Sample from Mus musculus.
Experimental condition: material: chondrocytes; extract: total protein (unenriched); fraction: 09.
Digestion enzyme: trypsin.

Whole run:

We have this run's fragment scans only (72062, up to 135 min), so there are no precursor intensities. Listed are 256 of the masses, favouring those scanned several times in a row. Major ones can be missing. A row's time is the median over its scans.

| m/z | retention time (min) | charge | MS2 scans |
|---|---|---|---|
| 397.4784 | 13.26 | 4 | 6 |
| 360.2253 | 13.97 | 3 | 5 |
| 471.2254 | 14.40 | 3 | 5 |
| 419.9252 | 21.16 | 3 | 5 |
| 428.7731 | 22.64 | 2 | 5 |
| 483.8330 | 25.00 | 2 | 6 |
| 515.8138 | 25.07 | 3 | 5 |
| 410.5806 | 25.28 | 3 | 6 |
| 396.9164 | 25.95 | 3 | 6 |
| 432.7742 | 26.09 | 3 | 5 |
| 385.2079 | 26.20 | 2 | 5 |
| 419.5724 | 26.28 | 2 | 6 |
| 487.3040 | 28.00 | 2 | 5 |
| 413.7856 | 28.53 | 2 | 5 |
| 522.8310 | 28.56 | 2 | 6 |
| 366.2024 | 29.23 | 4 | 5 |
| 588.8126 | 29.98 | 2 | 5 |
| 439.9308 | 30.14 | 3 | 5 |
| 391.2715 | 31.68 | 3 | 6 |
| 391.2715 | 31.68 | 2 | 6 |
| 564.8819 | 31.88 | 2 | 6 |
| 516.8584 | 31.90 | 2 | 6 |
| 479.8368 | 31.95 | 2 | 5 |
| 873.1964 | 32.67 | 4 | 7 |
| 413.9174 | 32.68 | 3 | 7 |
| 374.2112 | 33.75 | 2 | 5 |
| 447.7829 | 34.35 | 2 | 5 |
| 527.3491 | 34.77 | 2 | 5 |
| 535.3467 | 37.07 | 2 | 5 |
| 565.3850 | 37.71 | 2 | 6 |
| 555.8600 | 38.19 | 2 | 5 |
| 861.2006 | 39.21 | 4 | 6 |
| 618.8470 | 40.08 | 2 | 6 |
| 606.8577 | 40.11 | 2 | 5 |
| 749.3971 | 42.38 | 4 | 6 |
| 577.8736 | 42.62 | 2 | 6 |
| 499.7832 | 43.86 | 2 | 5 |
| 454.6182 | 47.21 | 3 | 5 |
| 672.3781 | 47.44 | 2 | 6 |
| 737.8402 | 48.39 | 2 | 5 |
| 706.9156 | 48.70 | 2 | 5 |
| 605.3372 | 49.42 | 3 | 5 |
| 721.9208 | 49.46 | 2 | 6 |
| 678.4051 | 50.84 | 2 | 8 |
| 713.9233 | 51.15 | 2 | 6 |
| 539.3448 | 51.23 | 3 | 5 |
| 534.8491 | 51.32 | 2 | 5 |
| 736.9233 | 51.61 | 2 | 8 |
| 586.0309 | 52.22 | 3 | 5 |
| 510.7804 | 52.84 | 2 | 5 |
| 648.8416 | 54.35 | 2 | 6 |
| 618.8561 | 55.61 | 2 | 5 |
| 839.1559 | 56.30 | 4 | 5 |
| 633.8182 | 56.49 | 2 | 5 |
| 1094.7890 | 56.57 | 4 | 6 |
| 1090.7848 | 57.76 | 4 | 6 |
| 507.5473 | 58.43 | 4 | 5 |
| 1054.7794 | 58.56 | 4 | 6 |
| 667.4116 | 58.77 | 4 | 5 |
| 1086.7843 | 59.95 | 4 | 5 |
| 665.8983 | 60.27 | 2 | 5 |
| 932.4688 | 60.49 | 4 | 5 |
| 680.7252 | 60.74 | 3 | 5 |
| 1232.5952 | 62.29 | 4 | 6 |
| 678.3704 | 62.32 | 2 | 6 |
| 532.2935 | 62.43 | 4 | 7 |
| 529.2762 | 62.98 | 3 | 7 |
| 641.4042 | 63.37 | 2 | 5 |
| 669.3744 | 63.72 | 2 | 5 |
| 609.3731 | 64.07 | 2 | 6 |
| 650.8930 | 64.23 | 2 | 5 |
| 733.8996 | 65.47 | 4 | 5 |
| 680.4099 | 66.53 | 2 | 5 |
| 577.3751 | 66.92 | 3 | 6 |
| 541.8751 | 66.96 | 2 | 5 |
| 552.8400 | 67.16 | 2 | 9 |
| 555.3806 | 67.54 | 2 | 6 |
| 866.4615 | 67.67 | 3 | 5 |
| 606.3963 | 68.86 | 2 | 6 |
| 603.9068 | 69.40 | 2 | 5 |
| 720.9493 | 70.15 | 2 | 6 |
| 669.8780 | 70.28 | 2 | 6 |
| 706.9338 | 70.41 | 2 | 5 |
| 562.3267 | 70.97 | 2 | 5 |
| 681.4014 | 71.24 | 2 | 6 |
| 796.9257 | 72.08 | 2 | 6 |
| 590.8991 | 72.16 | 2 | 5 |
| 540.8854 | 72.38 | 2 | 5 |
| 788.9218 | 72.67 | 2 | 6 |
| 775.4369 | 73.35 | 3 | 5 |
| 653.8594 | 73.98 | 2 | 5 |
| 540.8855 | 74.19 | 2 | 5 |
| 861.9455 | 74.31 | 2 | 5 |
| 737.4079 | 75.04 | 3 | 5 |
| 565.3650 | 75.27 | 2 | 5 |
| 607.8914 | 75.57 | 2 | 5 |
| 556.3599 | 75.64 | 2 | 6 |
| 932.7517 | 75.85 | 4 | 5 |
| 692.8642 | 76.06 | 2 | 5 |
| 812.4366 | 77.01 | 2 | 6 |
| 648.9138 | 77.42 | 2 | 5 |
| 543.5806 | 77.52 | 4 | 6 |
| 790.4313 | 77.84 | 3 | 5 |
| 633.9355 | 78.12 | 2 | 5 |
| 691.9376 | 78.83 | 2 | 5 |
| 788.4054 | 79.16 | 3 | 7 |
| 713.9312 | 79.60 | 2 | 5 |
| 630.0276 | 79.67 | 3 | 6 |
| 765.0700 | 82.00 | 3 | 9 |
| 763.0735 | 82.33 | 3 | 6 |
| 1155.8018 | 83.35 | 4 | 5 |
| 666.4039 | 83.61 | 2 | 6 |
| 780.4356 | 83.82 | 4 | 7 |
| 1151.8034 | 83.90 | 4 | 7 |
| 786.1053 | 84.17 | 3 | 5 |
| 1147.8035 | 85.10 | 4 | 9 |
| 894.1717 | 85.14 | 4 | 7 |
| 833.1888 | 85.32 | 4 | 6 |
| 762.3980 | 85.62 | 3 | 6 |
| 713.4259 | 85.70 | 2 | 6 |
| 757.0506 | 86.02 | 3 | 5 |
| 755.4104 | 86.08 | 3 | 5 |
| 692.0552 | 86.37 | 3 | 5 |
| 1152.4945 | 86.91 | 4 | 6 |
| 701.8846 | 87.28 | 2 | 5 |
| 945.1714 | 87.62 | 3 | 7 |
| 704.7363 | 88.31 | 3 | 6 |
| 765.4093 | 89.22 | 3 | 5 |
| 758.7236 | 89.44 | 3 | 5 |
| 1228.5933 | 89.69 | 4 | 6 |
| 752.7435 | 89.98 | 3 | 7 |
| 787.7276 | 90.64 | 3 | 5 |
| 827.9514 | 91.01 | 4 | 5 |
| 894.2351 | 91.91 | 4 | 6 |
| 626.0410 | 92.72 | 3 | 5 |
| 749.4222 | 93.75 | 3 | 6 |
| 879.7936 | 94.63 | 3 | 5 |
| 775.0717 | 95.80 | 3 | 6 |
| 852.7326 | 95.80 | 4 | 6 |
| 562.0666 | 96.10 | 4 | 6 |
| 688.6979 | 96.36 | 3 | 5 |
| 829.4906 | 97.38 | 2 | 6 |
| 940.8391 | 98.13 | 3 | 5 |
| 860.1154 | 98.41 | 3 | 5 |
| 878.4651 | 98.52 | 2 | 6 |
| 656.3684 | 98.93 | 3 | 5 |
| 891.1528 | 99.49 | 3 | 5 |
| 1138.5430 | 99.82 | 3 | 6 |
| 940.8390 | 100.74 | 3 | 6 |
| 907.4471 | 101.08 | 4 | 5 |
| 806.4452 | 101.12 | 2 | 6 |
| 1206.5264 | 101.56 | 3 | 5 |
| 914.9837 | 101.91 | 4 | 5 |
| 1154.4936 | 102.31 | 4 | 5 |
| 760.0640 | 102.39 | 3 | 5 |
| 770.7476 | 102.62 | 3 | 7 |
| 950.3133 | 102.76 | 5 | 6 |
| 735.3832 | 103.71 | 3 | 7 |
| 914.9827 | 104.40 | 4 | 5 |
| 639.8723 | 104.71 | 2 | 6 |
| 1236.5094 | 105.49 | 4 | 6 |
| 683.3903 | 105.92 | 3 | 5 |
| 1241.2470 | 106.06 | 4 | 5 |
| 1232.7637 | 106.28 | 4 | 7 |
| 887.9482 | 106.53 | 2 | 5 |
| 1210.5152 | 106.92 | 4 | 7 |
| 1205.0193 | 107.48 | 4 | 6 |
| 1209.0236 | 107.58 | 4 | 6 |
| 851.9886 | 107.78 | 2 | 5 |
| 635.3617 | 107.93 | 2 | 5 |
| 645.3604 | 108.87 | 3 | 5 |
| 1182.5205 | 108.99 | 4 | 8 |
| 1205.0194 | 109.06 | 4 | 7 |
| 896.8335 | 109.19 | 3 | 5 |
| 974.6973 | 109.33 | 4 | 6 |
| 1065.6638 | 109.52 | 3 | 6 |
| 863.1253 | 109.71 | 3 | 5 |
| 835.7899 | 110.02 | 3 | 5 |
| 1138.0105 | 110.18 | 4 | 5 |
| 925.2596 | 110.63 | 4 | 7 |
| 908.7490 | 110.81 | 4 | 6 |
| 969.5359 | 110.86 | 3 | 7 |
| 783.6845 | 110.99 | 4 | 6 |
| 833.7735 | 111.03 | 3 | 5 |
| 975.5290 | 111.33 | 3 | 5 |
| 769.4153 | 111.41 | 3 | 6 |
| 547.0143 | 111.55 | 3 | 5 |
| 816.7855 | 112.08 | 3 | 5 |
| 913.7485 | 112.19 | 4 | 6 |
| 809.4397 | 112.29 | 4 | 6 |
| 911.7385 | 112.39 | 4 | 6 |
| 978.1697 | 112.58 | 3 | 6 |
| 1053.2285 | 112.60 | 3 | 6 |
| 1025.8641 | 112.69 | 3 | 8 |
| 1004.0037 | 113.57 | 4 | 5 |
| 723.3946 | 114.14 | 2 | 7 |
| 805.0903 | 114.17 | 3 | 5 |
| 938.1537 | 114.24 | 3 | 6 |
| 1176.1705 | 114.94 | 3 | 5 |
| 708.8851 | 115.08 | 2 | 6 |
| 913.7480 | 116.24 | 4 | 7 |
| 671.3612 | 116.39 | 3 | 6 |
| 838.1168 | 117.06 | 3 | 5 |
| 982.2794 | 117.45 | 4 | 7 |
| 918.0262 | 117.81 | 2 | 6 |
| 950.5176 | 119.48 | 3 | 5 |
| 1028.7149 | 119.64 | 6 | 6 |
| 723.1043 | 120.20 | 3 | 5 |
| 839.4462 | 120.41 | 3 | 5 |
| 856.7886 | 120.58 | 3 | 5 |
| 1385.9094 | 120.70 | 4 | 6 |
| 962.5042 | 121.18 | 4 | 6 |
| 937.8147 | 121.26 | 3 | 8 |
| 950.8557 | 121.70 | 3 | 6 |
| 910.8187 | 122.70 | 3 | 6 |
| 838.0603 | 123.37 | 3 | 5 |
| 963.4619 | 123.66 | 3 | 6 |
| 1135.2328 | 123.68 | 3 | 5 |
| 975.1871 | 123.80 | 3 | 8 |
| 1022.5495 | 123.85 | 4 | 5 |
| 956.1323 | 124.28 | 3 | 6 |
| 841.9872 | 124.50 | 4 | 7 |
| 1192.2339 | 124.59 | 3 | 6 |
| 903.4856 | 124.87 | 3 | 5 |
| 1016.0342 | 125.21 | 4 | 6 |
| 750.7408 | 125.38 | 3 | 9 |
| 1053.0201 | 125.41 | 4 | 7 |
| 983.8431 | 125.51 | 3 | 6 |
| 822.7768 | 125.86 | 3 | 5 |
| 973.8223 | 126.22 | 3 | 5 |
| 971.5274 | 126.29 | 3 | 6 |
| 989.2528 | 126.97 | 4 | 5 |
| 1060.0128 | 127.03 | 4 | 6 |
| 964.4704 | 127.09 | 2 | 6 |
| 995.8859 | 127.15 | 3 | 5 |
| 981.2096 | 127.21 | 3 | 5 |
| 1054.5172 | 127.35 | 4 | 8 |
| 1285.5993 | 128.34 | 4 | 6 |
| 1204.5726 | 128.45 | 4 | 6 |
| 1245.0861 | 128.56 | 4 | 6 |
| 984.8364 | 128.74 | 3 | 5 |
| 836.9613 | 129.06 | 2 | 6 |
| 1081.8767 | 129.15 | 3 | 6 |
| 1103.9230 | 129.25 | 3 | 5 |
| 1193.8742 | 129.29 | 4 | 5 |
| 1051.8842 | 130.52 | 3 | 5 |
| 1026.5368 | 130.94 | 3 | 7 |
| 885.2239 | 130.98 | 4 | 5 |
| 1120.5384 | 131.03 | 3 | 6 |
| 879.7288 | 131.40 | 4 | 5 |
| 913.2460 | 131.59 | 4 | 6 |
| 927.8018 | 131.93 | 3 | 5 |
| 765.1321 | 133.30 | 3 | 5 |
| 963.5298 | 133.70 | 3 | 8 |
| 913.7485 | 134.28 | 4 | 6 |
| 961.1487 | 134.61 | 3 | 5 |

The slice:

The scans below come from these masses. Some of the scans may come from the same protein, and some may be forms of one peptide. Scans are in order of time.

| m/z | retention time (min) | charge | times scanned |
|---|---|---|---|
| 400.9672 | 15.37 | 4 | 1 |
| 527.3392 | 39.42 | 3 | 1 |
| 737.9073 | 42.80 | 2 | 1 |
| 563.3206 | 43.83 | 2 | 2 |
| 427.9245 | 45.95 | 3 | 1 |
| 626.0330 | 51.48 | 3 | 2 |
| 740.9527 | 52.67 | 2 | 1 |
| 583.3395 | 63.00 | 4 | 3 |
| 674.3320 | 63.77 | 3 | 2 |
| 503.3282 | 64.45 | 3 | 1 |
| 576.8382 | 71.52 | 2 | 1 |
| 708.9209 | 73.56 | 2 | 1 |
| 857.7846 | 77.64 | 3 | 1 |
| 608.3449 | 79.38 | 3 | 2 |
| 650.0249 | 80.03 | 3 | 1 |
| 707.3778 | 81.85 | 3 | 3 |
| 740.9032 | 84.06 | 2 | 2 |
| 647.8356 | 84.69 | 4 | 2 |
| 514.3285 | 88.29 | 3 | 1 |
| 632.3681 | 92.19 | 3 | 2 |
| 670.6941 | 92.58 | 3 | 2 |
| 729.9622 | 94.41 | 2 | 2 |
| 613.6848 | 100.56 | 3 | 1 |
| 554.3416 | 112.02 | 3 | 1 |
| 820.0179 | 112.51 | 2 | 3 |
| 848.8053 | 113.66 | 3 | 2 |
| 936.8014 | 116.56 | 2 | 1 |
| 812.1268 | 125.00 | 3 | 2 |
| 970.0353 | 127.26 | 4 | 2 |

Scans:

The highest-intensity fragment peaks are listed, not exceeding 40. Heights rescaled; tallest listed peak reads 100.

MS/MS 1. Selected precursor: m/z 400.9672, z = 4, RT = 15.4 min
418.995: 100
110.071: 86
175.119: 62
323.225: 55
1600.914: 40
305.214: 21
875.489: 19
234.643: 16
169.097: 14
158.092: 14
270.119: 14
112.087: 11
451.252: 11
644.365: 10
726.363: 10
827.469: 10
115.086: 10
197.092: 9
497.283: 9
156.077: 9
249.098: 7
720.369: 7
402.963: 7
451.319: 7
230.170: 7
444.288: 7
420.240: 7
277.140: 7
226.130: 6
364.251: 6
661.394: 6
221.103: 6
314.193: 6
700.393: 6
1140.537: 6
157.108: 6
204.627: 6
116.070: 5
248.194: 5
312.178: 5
ID: [TMTpro]-RAEVDEEHRR
Match confidence: very strong, 99%
Source protein: Biogenesis of lysosome-related organelles complex 1 subunit 5 (Bloc1s5, Q8R015)
Peak labels:
H immonium 110.071
y1 175.119
cleaved tag 305.214
b5 875.489
y3 2+ 234.643
y1-NH3 158.092
R-NH3 immonium 112.087
y3-NH3 451.252
b3-NH3 644.365
y5 726.363
y3-NH3 2+ 226.130
b3 661.394
y2-NH3 314.193
y9 1140.537
y1-H2O 157.108

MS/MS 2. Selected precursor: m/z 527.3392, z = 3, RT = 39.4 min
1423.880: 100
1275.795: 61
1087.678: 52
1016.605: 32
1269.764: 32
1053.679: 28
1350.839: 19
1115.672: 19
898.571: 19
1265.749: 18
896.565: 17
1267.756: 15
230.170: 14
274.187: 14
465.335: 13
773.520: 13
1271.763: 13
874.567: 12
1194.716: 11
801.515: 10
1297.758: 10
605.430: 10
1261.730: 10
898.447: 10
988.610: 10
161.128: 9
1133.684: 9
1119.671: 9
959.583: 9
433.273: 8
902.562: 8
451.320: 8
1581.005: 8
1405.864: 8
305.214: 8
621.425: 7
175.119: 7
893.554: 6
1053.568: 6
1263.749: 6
ID: AK[TMTpro]PVTTNLK[TMTpro]
Match confidence: moderate, 65%
Source protein: Ribosomal biogenesis factor (Rbis, Q0VG62), if the peptide is right
Peak labels:
b7 1016.605
y2-NH3 2+ 274.187
a5 773.520
a6 874.567
b5 801.515
a7 988.610
b6 902.562
y1 451.320
cleaved tag 305.214

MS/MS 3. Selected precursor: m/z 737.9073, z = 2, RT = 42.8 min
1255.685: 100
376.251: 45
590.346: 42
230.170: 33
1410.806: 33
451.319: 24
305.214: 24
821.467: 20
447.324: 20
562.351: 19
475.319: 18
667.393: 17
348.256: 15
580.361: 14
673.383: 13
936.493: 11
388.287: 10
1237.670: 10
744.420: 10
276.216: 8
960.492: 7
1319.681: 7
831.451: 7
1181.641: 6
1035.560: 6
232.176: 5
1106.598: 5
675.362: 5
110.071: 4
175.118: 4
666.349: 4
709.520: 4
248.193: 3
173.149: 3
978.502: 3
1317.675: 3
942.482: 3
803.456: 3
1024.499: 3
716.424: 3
ID: [TMTpro]-AVDM[Oxidation]ASEK[TMTpro]
Match confidence: very strong, 99%
Source protein: SAP domain-containing ribonucleoprotein (Sarnp, Q9D1J3)
Peak labels:
b1 376.251
b3 590.346
y1 451.319
cleaved tag 305.214
y5-CH4SO 821.467
a2 447.324
a3 562.351
b2 475.319
y3 667.393
a1 348.256
y2 580.361
b4-CH4SO 673.383
y6-CH4SO 936.493
b5-CH4SO 744.420
b7-CH4SO 960.492
b6-CH4SO 831.451
y7-CH4SO 1035.560
b7 1024.499

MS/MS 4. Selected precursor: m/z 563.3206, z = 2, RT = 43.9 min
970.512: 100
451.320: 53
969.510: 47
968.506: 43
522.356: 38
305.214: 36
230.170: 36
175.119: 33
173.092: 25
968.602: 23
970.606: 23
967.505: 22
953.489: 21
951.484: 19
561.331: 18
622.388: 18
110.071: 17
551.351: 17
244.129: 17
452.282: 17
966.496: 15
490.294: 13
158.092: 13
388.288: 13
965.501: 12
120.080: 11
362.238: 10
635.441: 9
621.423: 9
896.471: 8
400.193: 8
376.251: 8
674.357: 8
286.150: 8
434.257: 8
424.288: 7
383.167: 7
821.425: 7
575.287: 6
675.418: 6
ID: [TMTpro]-FVASNQR
Match confidence: very strong, 99%
Source protein: Leukocyte surface antigen CD47 (Cd47, Q61735)
Peak labels:
cleaved tag 305.214
y1 175.119
b3 622.388
b2 551.351
b1 452.282
y1-NH3 158.092
F immonium 120.080
y3-NH3 400.193
y6 674.357
y2-NH3 286.150
a1 424.288
y5 575.287

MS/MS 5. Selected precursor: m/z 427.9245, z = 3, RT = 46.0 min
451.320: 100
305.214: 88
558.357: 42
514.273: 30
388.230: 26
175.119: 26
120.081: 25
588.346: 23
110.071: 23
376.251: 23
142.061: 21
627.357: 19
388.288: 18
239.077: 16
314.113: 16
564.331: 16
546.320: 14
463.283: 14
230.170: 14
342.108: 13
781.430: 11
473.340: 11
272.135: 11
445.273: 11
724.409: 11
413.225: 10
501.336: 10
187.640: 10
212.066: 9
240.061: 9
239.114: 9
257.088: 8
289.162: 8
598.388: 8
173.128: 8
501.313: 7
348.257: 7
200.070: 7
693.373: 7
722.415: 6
ID: [TMTpro]-PVGPLTHTR
Match confidence: very strong, 99%
Source protein: SH3 domain-containing kinase-binding protein 1 (Sh3kbp1, Q8R550)
Peak labels:
cleaved tag 305.214
b3 558.357
y4 514.273
y1 175.119
H immonium 110.071
y5 627.357
y7 781.430
a2 473.340
y6 724.409
y3 413.225
b2 501.336

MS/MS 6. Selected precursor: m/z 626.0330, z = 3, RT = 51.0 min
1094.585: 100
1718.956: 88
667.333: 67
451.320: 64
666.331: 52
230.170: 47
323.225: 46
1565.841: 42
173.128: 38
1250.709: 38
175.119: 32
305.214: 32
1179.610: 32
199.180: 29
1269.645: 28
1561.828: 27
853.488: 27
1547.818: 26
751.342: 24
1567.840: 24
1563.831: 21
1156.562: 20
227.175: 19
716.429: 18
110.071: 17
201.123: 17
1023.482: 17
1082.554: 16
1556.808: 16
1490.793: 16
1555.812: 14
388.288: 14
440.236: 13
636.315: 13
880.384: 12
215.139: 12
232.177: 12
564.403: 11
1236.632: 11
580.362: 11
ID: [TMTpro]-SEDDEK[TMTpro]LK[TMTpro]
Match confidence: strong, 90%
Source protein: SAP domain-containing ribonucleoprotein (Sarnp, Q9D1J3)
Peak labels:
y1 451.320
cleaved tag 305.214
b4 751.342
b3 636.315
b5 880.384
y2 564.403

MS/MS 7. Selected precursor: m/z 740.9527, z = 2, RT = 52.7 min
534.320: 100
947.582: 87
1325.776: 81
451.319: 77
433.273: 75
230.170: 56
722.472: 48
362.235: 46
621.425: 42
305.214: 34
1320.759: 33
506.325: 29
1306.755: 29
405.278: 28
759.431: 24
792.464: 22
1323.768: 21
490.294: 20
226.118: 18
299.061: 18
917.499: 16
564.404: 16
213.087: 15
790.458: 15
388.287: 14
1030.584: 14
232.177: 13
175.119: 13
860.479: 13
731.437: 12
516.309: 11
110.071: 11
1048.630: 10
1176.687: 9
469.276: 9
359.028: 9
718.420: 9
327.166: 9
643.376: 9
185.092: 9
ID: [TMTpro]-GATPQTGLK[TMTpro]
Match confidence: very strong, 99%
Source protein: Probable U3 small nucleolar RNA-associated protein 11 (Utp11, Q9CZJ1)
Peak labels:
b3 534.320
y6 947.582
y1 451.319
b2 433.273
y4 722.472
b1 362.235
y3 621.425
cleaved tag 305.214
a3 506.325
a2 405.278
b5 759.431
internal PQ 226.118
b7 917.499
y2 564.404
b8 1030.584
b6 860.479
a5 731.437
b3-H2O 516.309
y7 1048.630
internal TPQ 327.166

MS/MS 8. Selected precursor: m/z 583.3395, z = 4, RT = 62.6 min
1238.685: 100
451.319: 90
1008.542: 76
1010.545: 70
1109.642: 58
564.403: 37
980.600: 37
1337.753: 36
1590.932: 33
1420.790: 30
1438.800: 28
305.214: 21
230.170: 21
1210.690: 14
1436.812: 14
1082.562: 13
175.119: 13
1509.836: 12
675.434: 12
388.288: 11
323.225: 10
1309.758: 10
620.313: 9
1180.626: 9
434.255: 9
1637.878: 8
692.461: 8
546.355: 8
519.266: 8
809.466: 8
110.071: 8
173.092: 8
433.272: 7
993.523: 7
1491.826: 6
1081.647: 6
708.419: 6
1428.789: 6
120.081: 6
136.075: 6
ID: [TMTpro]-ENK[TMTpro]EEVTAEQLK[TMTpro]
Match confidence: very strong, 99%
Source protein: Probable U3 small nucleolar RNA-associated protein 11 (Utp11, Q9CZJ1)
Peak labels:
b5 1238.685
y1 451.319
b4 1109.642
y2 564.403
b3 980.600
b6 1337.753
b7-H2O 1420.790
b7 1438.800
cleaved tag 305.214
a5 1210.690
b8 1509.836
y3-NH3 675.434
a6 1309.758
b1 434.255
y3 692.461
internal TA 173.092
b8-H2O 1491.826
a4 1081.647

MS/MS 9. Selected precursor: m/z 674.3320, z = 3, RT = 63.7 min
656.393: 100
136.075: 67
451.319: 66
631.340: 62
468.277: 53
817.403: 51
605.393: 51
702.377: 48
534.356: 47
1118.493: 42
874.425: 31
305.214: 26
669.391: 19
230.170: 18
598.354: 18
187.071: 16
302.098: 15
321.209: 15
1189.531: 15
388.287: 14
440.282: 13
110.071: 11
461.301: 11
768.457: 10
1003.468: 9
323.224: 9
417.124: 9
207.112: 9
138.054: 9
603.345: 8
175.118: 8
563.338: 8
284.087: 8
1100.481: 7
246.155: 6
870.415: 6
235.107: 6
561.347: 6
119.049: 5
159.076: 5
ID: [TMTpro]-YYADGEDAYAM[Oxidation]K[TMTpro]
Match confidence: very strong, 99%
Source protein: N-alpha-acetyltransferase 10 (Naa10, Q9QY36) (or a close relative)
Peak labels:
Y immonium 136.075
y1 451.319
b2 631.340
b1 468.277
b4 817.403
y3-CH4SO 605.393
b3 702.377
y2-CH4SO 534.356
b7 1118.493
b5 874.425
cleaved tag 305.214
y3 669.391
y2 598.354
internal AD 187.071
internal DGE 302.098
b8 1189.531
a1 440.282
y4-CH4SO 768.457
b6 1003.468
internal DGED 417.124
internal YA-CO 207.112
a2 603.345
internal DGE-H2O 284.087
b7-H2O 1100.481
internal YA 235.107
internal AD-CO 159.076

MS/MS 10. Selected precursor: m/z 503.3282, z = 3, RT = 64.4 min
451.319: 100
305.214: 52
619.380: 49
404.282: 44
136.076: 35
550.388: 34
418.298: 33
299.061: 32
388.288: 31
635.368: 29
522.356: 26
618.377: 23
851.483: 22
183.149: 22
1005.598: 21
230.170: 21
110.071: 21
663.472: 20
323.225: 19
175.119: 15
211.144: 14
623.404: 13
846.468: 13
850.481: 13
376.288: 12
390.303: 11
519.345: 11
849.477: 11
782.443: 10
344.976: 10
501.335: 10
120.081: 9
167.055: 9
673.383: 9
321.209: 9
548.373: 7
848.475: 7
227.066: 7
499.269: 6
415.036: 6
ID: SDK[TMTpro]PLLVK[TMTpro]
Match confidence: very strong, 98%
Source protein: Nucleolar protein 10 (Nol10, Q5RJG1)
Peak labels:
y1 451.319
cleaved tag 305.214
y2 550.388
b3 635.368
y3 663.472

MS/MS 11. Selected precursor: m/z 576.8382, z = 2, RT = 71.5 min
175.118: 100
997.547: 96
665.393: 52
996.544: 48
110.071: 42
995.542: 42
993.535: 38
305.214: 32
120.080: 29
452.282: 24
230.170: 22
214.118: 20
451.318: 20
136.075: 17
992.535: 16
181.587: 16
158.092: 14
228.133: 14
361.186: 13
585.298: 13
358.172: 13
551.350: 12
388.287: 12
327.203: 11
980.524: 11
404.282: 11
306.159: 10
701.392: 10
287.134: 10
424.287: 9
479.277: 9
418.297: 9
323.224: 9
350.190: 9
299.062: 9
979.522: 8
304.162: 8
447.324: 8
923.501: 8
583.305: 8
ID: [TMTpro]-FVNIAER
Match confidence: very strong, 98%
Source protein: Lysine-specific demethylase 4A (Kdm4a, Q8BW72)
Peak labels:
y1 175.118
b3 665.393
cleaved tag 305.214
F immonium 120.080
b1 452.282
y1-NH3 158.092
y5-NH3 585.298
y3-NH3 358.172
b2 551.350
internal VNI 327.203
y6 701.392
y2-NH3 287.134
a1 424.287
y2 304.162

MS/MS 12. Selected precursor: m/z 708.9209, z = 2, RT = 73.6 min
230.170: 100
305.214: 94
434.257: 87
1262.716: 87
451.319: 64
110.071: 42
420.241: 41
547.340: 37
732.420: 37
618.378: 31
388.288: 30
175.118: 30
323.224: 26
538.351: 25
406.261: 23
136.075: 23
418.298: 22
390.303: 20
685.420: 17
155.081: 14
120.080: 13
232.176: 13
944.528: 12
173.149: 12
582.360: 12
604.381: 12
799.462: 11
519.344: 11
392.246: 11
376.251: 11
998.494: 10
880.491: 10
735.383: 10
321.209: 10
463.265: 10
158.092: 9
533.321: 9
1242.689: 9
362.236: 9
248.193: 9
ID: [TMTpro]-ELANFSK[TMTpro]
Match confidence: very strong, 99%
Source protein: Ribosomal biogenesis factor (Rbis, Q0VG62)
Peak labels:
cleaved tag 305.214
b1 434.257
y1 451.319
b2 547.340
b4 732.420
b3 618.378
y2 538.351
a1 406.261
y3 685.420
F immonium 120.080
y4 799.462
a2 519.344

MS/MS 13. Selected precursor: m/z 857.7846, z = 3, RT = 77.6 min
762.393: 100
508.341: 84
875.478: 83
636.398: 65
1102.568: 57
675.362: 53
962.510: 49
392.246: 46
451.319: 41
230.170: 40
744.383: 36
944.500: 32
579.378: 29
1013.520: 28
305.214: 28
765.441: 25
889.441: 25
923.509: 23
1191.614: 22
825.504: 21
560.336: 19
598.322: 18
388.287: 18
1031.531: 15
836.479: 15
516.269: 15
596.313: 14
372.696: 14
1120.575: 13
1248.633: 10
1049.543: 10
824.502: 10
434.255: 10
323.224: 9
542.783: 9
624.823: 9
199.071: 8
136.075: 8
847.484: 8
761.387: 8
ID: [TMTpro]-SPADSLSSAAGASELSAEGAGK[TMTpro]
Match confidence: very strong, 99%
Source protein: Interferon regulatory factor 2-binding protein 2 (Irf2bp2, E9Q1P8)
Peak labels:
b5 762.393
y2 508.341
b6 875.478
y4 636.398
b9-H2O 1102.568
b4 675.362
b7 962.510
b1 392.246
y1 451.319
b5-H2O 744.383
b7-H2O 944.500
y3 579.378
cleaved tag 305.214
y5 765.441
y7 923.509
b10 1191.614
b3 560.336
b8-H2O 1031.531
y6 836.479
b9 1120.575
b11 1248.633
b8 1049.543
a6 847.484

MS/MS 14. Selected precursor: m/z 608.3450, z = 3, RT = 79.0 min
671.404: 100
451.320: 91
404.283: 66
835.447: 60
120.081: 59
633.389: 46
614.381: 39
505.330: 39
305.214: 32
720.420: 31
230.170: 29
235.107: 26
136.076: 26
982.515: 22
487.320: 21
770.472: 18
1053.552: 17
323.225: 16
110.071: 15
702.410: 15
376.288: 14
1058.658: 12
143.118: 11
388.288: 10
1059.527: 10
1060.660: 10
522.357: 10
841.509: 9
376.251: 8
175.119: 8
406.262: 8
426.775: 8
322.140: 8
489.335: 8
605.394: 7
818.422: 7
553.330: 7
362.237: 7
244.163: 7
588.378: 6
ID: [TMTpro]-VTQSN[Deamidated]FAVGYK[TMTpro]
Match confidence: very strong, 99%
Source protein: Non-selective voltage-gated ion channel VDAC1 (Vdac1, Q60932)
Peak labels:
y3 671.404
y1 451.320
b1 404.283
b5 835.447
F immonium 120.081
b3 633.389
y2 614.381
b2 505.330
cleaved tag 305.214
b4 720.420
Y immonium 136.076
b6 982.515
b2-H2O 487.320
y4 770.472
b7 1053.552
b4-H2O 702.410
a1 376.288
y5 841.509
a3 605.394
b5-NH3 818.422

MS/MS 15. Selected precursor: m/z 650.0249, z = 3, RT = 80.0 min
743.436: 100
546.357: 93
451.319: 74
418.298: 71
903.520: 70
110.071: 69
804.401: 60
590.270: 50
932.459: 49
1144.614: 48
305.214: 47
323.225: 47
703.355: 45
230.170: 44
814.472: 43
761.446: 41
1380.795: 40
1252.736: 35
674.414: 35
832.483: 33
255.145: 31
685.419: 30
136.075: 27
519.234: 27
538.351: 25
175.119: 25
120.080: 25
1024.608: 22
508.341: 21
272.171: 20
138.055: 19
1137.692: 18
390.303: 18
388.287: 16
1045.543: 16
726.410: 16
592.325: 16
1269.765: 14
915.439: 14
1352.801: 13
ID: [TMTpro]-LQQSAALQTLASC[Carbamidomethyl]PR
Match confidence: very strong, 99%
Source protein: Geranylgeranyl transferase type-2 subunit alpha (Rabggta, Q9JHK4)
Peak labels:
b4-H2O 743.436
b2 546.357
b1 418.298
b6 903.520
y7 804.401
y5 590.270
y8 932.459
cleaved tag 305.214
y6 703.355
b5-H2O 814.472
b4 761.446
b3 674.414
b5 832.483
y2-NH3 255.145
y4 519.234
y1 175.119
y2 272.171
a1 390.303
y9 1045.543
y8-NH3 915.439

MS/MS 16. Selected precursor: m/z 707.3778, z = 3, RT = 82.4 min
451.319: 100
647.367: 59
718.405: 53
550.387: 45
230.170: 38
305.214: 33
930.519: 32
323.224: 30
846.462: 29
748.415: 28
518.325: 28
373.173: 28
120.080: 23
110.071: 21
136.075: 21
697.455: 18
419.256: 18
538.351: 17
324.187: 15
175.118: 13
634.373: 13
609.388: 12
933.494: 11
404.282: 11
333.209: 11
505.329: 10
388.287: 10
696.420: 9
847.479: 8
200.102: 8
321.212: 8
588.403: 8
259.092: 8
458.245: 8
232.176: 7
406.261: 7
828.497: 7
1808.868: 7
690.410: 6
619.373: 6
ID: [TMTpro]-NVEAQSTEEMFVK[TMTpro]
Match confidence: very strong, 99%
Source protein: Leukocyte surface antigen CD47 (Cd47, Q61735)
Peak labels:
y1 451.319
b3 647.367
b4 718.405
y2 550.387
cleaved tag 305.214
b5 846.462
b2 518.325
F immonium 120.080
y3 697.455
b1 419.256
b6 933.494
internal AQ 200.102
internal EE 259.092
y4 828.497
a4 690.410
a3 619.373

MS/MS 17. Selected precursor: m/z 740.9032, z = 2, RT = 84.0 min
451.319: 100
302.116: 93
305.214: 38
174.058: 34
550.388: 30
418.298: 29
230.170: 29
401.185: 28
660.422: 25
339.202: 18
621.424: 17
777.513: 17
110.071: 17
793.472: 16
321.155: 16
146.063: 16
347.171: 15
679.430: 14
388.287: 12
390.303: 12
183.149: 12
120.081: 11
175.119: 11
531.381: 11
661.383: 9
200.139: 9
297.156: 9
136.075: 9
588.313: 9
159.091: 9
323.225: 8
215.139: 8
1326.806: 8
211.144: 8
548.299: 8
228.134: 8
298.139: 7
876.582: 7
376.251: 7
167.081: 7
ID: [Acetyl]-MQVSSLNEVK[TMTpro]
Match confidence: very strong, 99%
Source protein: Nucleolar protein 10 (Nol10, Q5RJG1)
Peak labels:
y1 451.319
b2 302.116
cleaved tag 305.214
b1 174.058
y2 550.388
b3 401.185
y4 793.472
a1 146.063
y3 679.430
internal QV-CO 200.139
internal QV 228.134

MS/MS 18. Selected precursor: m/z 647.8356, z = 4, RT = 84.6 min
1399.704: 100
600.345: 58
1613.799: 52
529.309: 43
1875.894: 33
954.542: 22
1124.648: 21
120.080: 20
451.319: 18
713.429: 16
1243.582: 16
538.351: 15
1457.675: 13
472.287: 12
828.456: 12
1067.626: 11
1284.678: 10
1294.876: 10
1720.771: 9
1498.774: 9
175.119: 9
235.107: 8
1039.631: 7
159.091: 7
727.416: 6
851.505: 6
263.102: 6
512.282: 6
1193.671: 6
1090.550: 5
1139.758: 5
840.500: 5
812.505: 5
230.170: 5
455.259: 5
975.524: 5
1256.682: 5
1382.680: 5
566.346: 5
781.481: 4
ID: [TMTpro]-REHINLGC[Carbamidomethyl]DVDFDIAGPSIR
Match confidence: very strong, 99%
Source protein: Non-selective voltage-gated ion channel VDAC1 (Vdac1, Q60932)
Peak labels:
b9 1399.704
y6 600.345
b11 1613.799
y5 529.309
b13 1875.894
b5 954.542
b7 1124.648
F immonium 120.080
y7 713.429
y4 472.287
y8 828.456
b6 1067.626
b8 1284.678
b10 1498.774
y1 175.119
internal DF-CO 235.107
a6 1039.631
b3 727.416
internal DF 263.102
y5-NH3 512.282
y10 1090.550
b4 840.500
a4 812.505
y4-NH3 455.259
y9 975.524
a8 1256.682
b9-NH3 1382.680

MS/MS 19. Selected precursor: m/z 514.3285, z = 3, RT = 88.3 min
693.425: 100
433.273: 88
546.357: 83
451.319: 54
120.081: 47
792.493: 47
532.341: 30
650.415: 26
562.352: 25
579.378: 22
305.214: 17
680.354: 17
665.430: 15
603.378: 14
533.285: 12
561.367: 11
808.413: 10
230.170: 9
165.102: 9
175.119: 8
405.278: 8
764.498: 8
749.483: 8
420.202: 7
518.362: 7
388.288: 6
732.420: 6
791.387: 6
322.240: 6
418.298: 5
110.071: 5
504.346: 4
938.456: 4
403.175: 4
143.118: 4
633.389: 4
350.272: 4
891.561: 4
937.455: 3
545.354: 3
ID: [TMTpro]-QLFVVAQK[TMTpro]
Match confidence: very strong, 99%
Source protein: Probable U3 small nucleolar RNA-associated protein 11 (Utp11, Q9CZJ1)
Peak labels:
b3 693.425
b1 433.273
b2 546.357
y1 451.319
F immonium 120.081
b4 792.493
y3 650.415
y2-NH3 562.352
y2 579.378
cleaved tag 305.214
a3 665.430
y2-H2O 561.367
a1 405.278
a4 764.498
y4 749.483
a2 518.362
y3-NH3 633.389
b5 891.561

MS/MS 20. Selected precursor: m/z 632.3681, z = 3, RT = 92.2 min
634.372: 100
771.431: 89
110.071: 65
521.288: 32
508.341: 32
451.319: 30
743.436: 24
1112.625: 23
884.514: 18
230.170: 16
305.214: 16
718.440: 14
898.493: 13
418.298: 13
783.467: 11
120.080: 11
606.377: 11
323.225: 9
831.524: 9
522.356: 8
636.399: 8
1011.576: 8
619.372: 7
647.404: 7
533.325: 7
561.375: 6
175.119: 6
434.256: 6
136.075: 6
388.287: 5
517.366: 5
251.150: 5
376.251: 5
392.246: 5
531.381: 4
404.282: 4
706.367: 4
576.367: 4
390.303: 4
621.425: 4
ID: [TMTpro]-SELHLLDFQGK[TMTpro]
Match confidence: very strong, 99%
Source protein: Probable U3 small nucleolar RNA-associated protein 11 (Utp11, Q9CZJ1)
Peak labels:
b3 634.372
b4 771.431
H immonium 110.071
b2 521.288
y2 508.341
y1 451.319
a4 743.436
b7 1112.625
b5 884.514
cleaved tag 305.214
y5 898.493
y4 783.467
F immonium 120.080
a3 606.377
y3 636.399
y6 1011.576
y3-NH3 619.372
internal LH 251.150
b1 392.246
Likely co-fragmented peptide: [TMTpro]-ASLAALPPLHVAK[TMTpro] (3+), giving y2 522.356, b3 576.367, y3 621.425, b4 647.404, b5 718.440, b6 831.524

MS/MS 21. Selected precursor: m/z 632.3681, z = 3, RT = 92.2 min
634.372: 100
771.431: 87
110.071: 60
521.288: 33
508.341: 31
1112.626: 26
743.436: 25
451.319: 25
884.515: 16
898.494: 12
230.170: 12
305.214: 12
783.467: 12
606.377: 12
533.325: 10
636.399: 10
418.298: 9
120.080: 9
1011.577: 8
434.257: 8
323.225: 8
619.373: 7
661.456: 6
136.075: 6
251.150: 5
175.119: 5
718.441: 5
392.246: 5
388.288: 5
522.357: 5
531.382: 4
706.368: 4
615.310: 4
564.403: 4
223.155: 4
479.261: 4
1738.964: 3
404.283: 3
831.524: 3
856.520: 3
The same precursor as scan 20 and at about the same time. The peaks in common include that scan's b5, b7, y1, y2, y3, y4, y5 and y6.
ID: [TMTpro]-SELHLLDFQGK[TMTpro]
Match confidence: very strong, 99%
Source protein: Probable U3 small nucleolar RNA-associated protein 11 (Utp11, Q9CZJ1)
Peak labels:
b3 634.372
b4 771.431
H immonium 110.071
b2 521.288
y2 508.341
b7 1112.626
a4 743.436
y1 451.319
b5 884.515
y5 898.494
cleaved tag 305.214
y4 783.467
a3 606.377
y3 636.399
F immonium 120.080
y6 1011.577
y3-NH3 619.373
internal LH 251.150
b1 392.246
internal LH-CO 223.155
internal HLLD 479.261
a5 856.520

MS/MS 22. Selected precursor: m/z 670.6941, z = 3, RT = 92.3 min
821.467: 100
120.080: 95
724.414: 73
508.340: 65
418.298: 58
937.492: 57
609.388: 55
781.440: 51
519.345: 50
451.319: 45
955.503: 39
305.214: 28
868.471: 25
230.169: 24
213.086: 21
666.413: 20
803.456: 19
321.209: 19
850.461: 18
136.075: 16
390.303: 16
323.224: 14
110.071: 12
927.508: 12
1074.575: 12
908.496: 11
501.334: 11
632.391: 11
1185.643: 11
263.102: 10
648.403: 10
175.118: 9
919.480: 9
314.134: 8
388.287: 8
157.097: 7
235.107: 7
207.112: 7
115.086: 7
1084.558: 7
ID: [TMTpro]-LTFDSSFSPN[Deamidated]TGK[TMTpro]
Match confidence: very strong, 99%
Source protein: Non-selective voltage-gated ion channel VDAC1 (Vdac1, Q60932)
Peak labels:
y5 821.467
F immonium 120.080
y4 724.414
y2 508.340
b1 418.298
b6-H2O 937.492
y3 609.388
b4 781.440
b2 519.345
y1 451.319
b6 955.503
cleaved tag 305.214
b5 868.471
internal PN[Deamidated] 213.086
b3 666.413
y5-H2O 803.456
b5-H2O 850.461
a1 390.303
a6 927.508
y6 908.496
b2-H2O 501.334
internal FD 263.102
b3-H2O 648.403
internal PN[Deamidated]T 314.134
internal SF 235.107
internal SF-CO 207.112
b7-H2O 1084.558

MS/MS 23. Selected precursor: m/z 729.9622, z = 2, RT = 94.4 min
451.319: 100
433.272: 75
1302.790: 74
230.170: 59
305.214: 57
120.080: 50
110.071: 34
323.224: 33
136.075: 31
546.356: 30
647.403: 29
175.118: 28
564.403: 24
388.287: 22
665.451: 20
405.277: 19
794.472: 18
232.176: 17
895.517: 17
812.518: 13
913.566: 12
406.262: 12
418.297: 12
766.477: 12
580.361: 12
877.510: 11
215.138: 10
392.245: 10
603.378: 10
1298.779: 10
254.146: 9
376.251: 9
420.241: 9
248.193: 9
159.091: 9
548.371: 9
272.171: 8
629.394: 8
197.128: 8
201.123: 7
ID: [TMTpro]-QLTFTLK[TMTpro]
Match confidence: very strong, 99%
Source protein: Nucleolar protein 10 (Nol10, Q5RJG1)
Peak labels:
y1 451.319
b1 433.272
cleaved tag 305.214
F immonium 120.080
b2 546.356
b3 647.403
y2 564.403
y3 665.451
a1 405.277
b4 794.472
b5 895.517
y4 812.518
y5 913.566
a4 766.477
b5-H2O 877.510
internal LT 215.138
b3-H2O 629.394
internal LT-H2O 197.128

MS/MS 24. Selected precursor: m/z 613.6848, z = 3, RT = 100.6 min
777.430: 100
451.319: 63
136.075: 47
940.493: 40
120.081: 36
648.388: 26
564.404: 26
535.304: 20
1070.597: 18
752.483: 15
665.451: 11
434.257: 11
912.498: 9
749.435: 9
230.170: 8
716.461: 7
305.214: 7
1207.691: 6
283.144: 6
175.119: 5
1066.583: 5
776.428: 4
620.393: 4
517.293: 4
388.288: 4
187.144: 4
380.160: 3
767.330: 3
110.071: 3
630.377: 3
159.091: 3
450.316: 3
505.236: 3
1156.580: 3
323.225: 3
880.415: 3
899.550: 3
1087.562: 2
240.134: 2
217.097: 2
ID: [TMTpro]-ETLEYFSTLK[TMTpro]
Match confidence: very strong, 99%
Source protein: Geranylgeranyl transferase type-2 subunit alpha (Rabggta, Q9JHK4)
Peak labels:
b4 777.430
y1 451.319
Y immonium 136.075
b5 940.493
F immonium 120.081
b3 648.388
y2 564.404
b2 535.304
y4 752.483
y3 665.451
b1 434.257
a5 912.498
a4 749.435
cleaved tag 305.214
a3 620.393
b2-H2O 517.293
b3-H2O 630.377
b7-H2O 1156.580
y5 899.550
b6 1087.562

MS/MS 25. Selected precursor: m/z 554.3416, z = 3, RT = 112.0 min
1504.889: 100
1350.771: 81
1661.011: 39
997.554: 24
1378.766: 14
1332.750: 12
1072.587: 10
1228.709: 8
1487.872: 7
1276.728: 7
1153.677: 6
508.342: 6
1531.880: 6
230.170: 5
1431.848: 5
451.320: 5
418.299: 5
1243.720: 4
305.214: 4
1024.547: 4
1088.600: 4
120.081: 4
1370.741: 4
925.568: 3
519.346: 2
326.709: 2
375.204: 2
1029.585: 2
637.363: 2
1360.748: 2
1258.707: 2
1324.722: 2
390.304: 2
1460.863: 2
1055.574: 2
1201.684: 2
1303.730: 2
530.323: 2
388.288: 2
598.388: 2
ID: [TMTpro]-LTLSALLDGK[TMTpro] with a sodium ion in place of a proton (+21.982 Da) (unlocalised)
Match confidence: very weak, 30%
Other candidates: [TMTpro]-LTLSALIDGK[TMTpro] with a sodium ion in place of a proton (+21.982 Da) (unlocalised) (very weak, 10%)
The I/L forms fit the peaks equally well.
Source protein: Non-selective voltage-gated ion channel VDAC1 (Vdac1, Q60932) (or a close relative), if the peptide is right
Peak labels, assuming the first:
parent 1661.011
b8 1153.677
y2 508.342
y1 451.320
b1 418.299
y9 1243.720
cleaved tag 305.214
b2 519.346
y7 1029.585
a1 390.304

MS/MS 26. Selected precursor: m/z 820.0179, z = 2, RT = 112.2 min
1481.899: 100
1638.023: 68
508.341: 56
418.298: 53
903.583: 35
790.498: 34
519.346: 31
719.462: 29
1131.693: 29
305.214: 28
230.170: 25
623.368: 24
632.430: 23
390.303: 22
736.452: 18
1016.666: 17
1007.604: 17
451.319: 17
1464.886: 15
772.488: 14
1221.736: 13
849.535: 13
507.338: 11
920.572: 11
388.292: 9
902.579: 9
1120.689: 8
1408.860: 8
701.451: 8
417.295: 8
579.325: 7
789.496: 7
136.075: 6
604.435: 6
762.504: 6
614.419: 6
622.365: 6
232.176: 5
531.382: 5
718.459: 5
ID: [TMTpro]-LTLSALLDGK[TMTpro]
Match confidence: weak, 60%
Other candidates: [TMTpro]-LTLSALIDGK[TMTpro] (weak, 40%)
The I/L forms fit the peaks equally well.
Source protein: Non-selective voltage-gated ion channel VDAC1 (Vdac1, Q60932) (or a close relative)
Peak labels, assuming the first:
y2 508.341
b1 418.298
b6 903.583
b5 790.498
b2 519.346
b4 719.462
b8 1131.693
cleaved tag 305.214
y3 623.368
b3 632.430
a1 390.303
y4 736.452
b7 1016.666
y7 1007.604
y1 451.319
b5-H2O 772.488
y9 1221.736
y5 849.535
y6 920.572
y8 1120.689
b4-H2O 701.451
a3 604.435
a5 762.504
b3-H2O 614.419

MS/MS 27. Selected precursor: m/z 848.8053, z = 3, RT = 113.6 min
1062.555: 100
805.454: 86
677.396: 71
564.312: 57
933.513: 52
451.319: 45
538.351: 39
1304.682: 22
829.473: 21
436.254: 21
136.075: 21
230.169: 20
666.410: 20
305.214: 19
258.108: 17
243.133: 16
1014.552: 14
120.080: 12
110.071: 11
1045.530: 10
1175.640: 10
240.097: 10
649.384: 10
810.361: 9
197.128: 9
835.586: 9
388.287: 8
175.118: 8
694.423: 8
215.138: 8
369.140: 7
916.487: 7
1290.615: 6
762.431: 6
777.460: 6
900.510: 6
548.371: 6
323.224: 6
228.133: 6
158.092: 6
ID: [TMTpro]-MQLQQELELLNAYQSK[TMTpro]
Match confidence: very strong, 99%
Source protein: Serine/threonine-protein kinase TAO1 (Taok1, Q5F2E8)
Peak labels:
b6 1062.555
b4 805.454
b3 677.396
b2 564.312
b5 933.513
y1 451.319
y2 538.351
b8 1304.682
y4 829.473
b1 436.254
Y immonium 136.075
y3 666.410
cleaved tag 305.214
internal QE 258.108
internal EL 243.133
y6 1014.552
b6-NH3 1045.530
b7 1175.640
internal QE-H2O 240.097
y3-NH3 649.384
internal EL-CO 215.138
b5-NH3 916.487
a4 777.460
y5 900.510
internal LN 228.133

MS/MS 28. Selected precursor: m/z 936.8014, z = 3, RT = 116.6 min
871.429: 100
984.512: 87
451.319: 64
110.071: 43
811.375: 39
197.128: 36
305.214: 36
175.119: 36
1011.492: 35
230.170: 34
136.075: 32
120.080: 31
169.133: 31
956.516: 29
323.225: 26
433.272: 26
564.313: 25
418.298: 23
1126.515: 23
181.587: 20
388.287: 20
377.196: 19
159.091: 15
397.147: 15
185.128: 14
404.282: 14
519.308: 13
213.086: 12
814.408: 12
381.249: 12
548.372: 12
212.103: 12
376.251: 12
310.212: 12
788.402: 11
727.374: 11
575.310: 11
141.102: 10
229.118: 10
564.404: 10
ID: [TMTpro]-QMYSGIPVIAANMDTVGTFEMAR as its M+2 isotope
Match confidence: strong, 95%
Source protein: GMP reductase 2 (Gmpr2, Q99L27)
Peak labels:
b5 871.429
b6 984.512
y7 811.375
internal PV 197.128
cleaved tag 305.214
y1 175.119
y9 1011.492
Y immonium 136.075
F immonium 120.080
internal PV-CO 169.133
a6 956.516
b1 433.272
b2 564.313
y10 1126.515
y3 377.196
internal IA 185.128
b4 814.408
internal PVIA 381.249
internal IPV 310.212
b3 727.374

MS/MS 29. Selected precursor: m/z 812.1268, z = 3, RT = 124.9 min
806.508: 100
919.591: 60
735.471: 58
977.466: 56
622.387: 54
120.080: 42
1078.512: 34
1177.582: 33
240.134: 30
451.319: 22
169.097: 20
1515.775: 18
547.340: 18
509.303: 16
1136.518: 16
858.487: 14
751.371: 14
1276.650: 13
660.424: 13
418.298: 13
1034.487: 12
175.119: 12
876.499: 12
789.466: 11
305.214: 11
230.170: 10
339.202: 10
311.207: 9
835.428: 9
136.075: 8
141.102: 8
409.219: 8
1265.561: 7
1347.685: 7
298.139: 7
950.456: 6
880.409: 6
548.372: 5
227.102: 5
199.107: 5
ID: [TMTpro]-GFLLALPAAVVTPEAAAEAYR
Match confidence: very strong, 99%
Source protein: Phosphatidylinositol 3-kinase regulatory subunit beta (Pik3r2, O08908)
Peak labels:
b5 806.508
b6 919.591
b4 735.471
y9 977.466
b3 622.387
F immonium 120.080
y10 1078.512
y11 1177.582
internal PAA 240.134
internal PA 169.097
y15 1515.775
b2 509.303
y7 751.371
y12 1276.650
y1 175.119
cleaved tag 305.214
internal PAAV 339.202
Y immonium 136.075
internal PA-CO 141.102
y3 409.219
y13 1347.685
internal PEA 298.139
y8 880.409
internal PE 227.102
internal TP 199.107

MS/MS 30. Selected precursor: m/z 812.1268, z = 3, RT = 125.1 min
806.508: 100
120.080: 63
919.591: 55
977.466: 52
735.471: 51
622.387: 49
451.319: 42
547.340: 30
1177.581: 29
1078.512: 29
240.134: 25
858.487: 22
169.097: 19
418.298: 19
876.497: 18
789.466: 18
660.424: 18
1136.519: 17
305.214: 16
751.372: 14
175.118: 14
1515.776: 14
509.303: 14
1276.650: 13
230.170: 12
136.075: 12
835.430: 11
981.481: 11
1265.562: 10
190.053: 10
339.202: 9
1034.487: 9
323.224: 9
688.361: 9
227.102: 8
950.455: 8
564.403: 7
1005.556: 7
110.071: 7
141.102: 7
The same precursor as scan 29 and at about the same time. The peaks in common include that scan's b6, y1, y7, y9, y10, y11, y12 and y15.
ID: [TMTpro]-GFLLALPAAVVTPEAAAEAYR
Match confidence: very strong, 99%
Source protein: Phosphatidylinositol 3-kinase regulatory subunit beta (Pik3r2, O08908)
Peak labels:
b5 806.508
F immonium 120.080
b6 919.591
y9 977.466
b4 735.471
b3 622.387
y11 1177.581
y10 1078.512
internal PAA 240.134
internal PA 169.097
cleaved tag 305.214
y7 751.372
y1 175.118
y15 1515.776
b2 509.303
y12 1276.650
Y immonium 136.075
internal PAAV 339.202
internal PE 227.102
internal PA-CO 141.102

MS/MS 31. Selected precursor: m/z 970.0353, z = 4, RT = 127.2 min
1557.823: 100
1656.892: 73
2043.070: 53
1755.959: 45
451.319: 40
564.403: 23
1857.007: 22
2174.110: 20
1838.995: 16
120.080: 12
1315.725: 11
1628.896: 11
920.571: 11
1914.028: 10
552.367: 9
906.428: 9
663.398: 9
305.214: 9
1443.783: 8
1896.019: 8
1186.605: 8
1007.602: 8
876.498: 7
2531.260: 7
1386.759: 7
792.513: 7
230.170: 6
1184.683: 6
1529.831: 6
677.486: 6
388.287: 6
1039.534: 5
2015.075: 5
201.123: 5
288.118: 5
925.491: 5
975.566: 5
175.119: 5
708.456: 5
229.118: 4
ID: [TMTpro]-RFPQHTIMAGNVVTGEMVEELILSGADIIK[TMTpro]
Match confidence: very strong, 99%
Source protein: GMP reductase 2 (Gmpr2, Q99L27)
Peak labels:
b11 1557.823
b12 1656.892
b16 2043.070
b13 1755.959
y1 451.319
y2 564.403
b14 1857.007
b17 2174.110
b14-H2O 1838.995
F immonium 120.080
b8 1315.725
a12 1628.896
y6 920.571
b15 1914.028
cleaved tag 305.214
b10 1443.783
b15-H2O 1896.019
y7 1007.602
b20 2531.260
b9 1386.759
y4 792.513
b7 1184.683
a11 1529.831
y3 677.486
a16 2015.075
internal VT 201.123
internal TGE 288.118
internal VE 229.118

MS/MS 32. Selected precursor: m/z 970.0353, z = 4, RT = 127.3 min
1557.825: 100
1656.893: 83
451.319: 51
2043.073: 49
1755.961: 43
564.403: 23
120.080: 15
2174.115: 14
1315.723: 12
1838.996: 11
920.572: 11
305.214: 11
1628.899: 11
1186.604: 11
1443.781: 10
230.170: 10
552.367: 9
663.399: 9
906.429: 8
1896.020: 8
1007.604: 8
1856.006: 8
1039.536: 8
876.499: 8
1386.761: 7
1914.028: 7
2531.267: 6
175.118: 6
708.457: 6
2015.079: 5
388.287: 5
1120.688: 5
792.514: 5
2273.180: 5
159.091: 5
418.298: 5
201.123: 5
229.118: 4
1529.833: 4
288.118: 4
Same precursor as scan 31 and at about the same time. The peaks in common include that scan's b16, b17, b20, y1, y2, y4, y6 and y7.
ID: [TMTpro]-RFPQHTIMAGNVVTGEMVEELILSGADIIK[TMTpro]
Match confidence: very strong, 99%
Source protein: GMP reductase 2 (Gmpr2, Q99L27)
Peak labels:
b11 1557.825
b12 1656.893
y1 451.319
b16 2043.073
b13 1755.961
y2 564.403
F immonium 120.080
b17 2174.115
b8 1315.723
b14-H2O 1838.996
y6 920.572
cleaved tag 305.214
a12 1628.899
b10 1443.781
b15-H2O 1896.020
y7 1007.604
b9 1386.761
b15 1914.028
b20 2531.267
a16 2015.079
y8 1120.688
y4 792.514
b18 2273.180
internal VT 201.123
internal VE 229.118
a11 1529.833
internal TGE 288.118

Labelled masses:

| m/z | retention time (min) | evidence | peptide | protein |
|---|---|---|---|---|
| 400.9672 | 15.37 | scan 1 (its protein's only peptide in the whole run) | [TMTpro]-RAEVDEEHRR | Bloc1s5 (rests on one peptide) |
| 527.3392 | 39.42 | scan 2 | AK[TMTpro]PVTTNLK[TMTpro] (uncertain) | Rbis, if the peptide is right |
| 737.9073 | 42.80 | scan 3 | [TMTpro]-AVDM[Oxidation]ASEK[TMTpro] | Sarnp |
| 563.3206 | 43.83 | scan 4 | [TMTpro]-FVASNQR | Cd47 |
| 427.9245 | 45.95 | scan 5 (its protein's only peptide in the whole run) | [TMTpro]-PVGPLTHTR | Sh3kbp1 (rests on one peptide) |
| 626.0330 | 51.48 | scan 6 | [TMTpro]-SEDDEK[TMTpro]LK[TMTpro] | Sarnp |
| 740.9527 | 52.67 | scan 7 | [TMTpro]-GATPQTGLK[TMTpro] | Utp11 |
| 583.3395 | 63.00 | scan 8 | [TMTpro]-ENK[TMTpro]EEVTAEQLK[TMTpro] | Utp11 |
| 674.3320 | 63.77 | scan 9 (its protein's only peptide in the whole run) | [TMTpro]-YYADGEDAYAM[Oxidation]K[TMTpro] | Naa10 (or a close relative) (rests on one peptide) |
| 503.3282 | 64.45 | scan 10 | SDK[TMTpro]PLLVK[TMTpro] | Nol10 |
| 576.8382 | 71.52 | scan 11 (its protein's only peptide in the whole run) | [TMTpro]-FVNIAER | Kdm4a (rests on one peptide) |
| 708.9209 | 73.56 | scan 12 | [TMTpro]-ELANFSK[TMTpro] | Rbis |
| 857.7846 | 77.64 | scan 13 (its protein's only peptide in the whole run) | [TMTpro]-SPADSLSSAAGASELSAEGAGK[TMTpro] | Irf2bp2 (rests on one peptide) |
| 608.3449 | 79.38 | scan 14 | [TMTpro]-VTQSN[Deamidated]FAVGYK[TMTpro] | Vdac1 |
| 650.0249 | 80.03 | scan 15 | [TMTpro]-LQQSAALQTLASC[Carbamidomethyl]PR | Rabggta |
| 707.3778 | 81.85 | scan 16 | [TMTpro]-NVEAQSTEEMFVK[TMTpro] | Cd47 |
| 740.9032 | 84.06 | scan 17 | [Acetyl]-MQVSSLNEVK[TMTpro] | Nol10 |
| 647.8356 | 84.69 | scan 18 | [TMTpro]-REHINLGC[Carbamidomethyl]DVDFDIAGPSIR | Vdac1 |
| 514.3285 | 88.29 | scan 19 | [TMTpro]-QLFVVAQK[TMTpro] | Utp11 |
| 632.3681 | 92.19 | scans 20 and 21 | [TMTpro]-SELHLLDFQGK[TMTpro] | Utp11 |
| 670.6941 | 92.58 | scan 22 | [TMTpro]-LTFDSSFSPN[Deamidated]TGK[TMTpro] | Vdac1 |
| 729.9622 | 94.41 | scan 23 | [TMTpro]-QLTFTLK[TMTpro] | Nol10 |
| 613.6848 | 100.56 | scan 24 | [TMTpro]-ETLEYFSTLK[TMTpro] | Rabggta |
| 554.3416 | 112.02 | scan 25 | [TMTpro]-LTLSALLDGK[TMTpro] + a sodium ion in place of a proton (+21.982 Da) (site open) (only a guess) | Vdac1 (or a close relative), if the peptide is right |
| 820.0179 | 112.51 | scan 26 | [TMTpro]-LTLSALLDGK[TMTpro] (I or L uncertain) | Vdac1 (or a close relative) |
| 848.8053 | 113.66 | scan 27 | [TMTpro]-MQLQQELELLNAYQSK[TMTpro] | Taok1 |
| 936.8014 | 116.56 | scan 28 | [TMTpro]-QMYSGIPVIAANMDTVGTFEMAR as its M+2 isotope | Gmpr2 |
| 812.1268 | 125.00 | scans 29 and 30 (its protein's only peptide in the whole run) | [TMTpro]-GFLLALPAAVVTPEAAAEAYR | Pik3r2 (rests on one peptide) |
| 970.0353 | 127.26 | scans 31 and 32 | [TMTpro]-RFPQHTIMAGNVVTGEMVEELILSGADIIK[TMTpro] | Gmpr2 |

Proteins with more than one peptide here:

- Scans 3 and 6: 2 peptides of SAP domain-containing ribonucleoprotein (Sarnp, Q9D1J3). These scans cover residues 81-88 and 168-175 of its 210 residues.
- Scans 4 and 16: 2 peptides of Leukocyte surface antigen CD47 (Cd47, Q61735). These scans cover residues 45-57 and 289-295 of its 303 residues.
- Scans 7, 8, 19, 20 and 21: 4 peptides of Probable U3 small nucleolar RNA-associated protein 11 (Utp11, Q9CZJ1). These scans cover residues 84-95, 121-131, 181-189 and 211-218 of its 253 residues.
- Scans 10, 17 and 23: 3 peptides of Nucleolar protein 10 (Nol10, Q5RJG1). These scans cover residues 1-10, 260-267 and 641-647 of its 687 residues.
- Scans 14, 18, 22 and 26: 4 peptides of Non-selective voltage-gated ion channel VDAC1 (Vdac1, Q60932). These scans cover residues 110-122, 133-152, 177-187 and 270-279 of its 296 residues. 1 of the peptides could also come from a close relative. Scan 25 may belong here too.
- Scans 15 and 24: 2 peptides of Geranylgeranyl transferase type-2 subunit alpha (Rabggta, Q9JHK4). These scans cover residues 403-412 and 520-534 of its 567 residues.
- Scans 28, 31 and 32: 2 peptides of GMP reductase 2 (Gmpr2, Q99L27). These scans cover residues 43-65 and 148-177 of its 348 residues.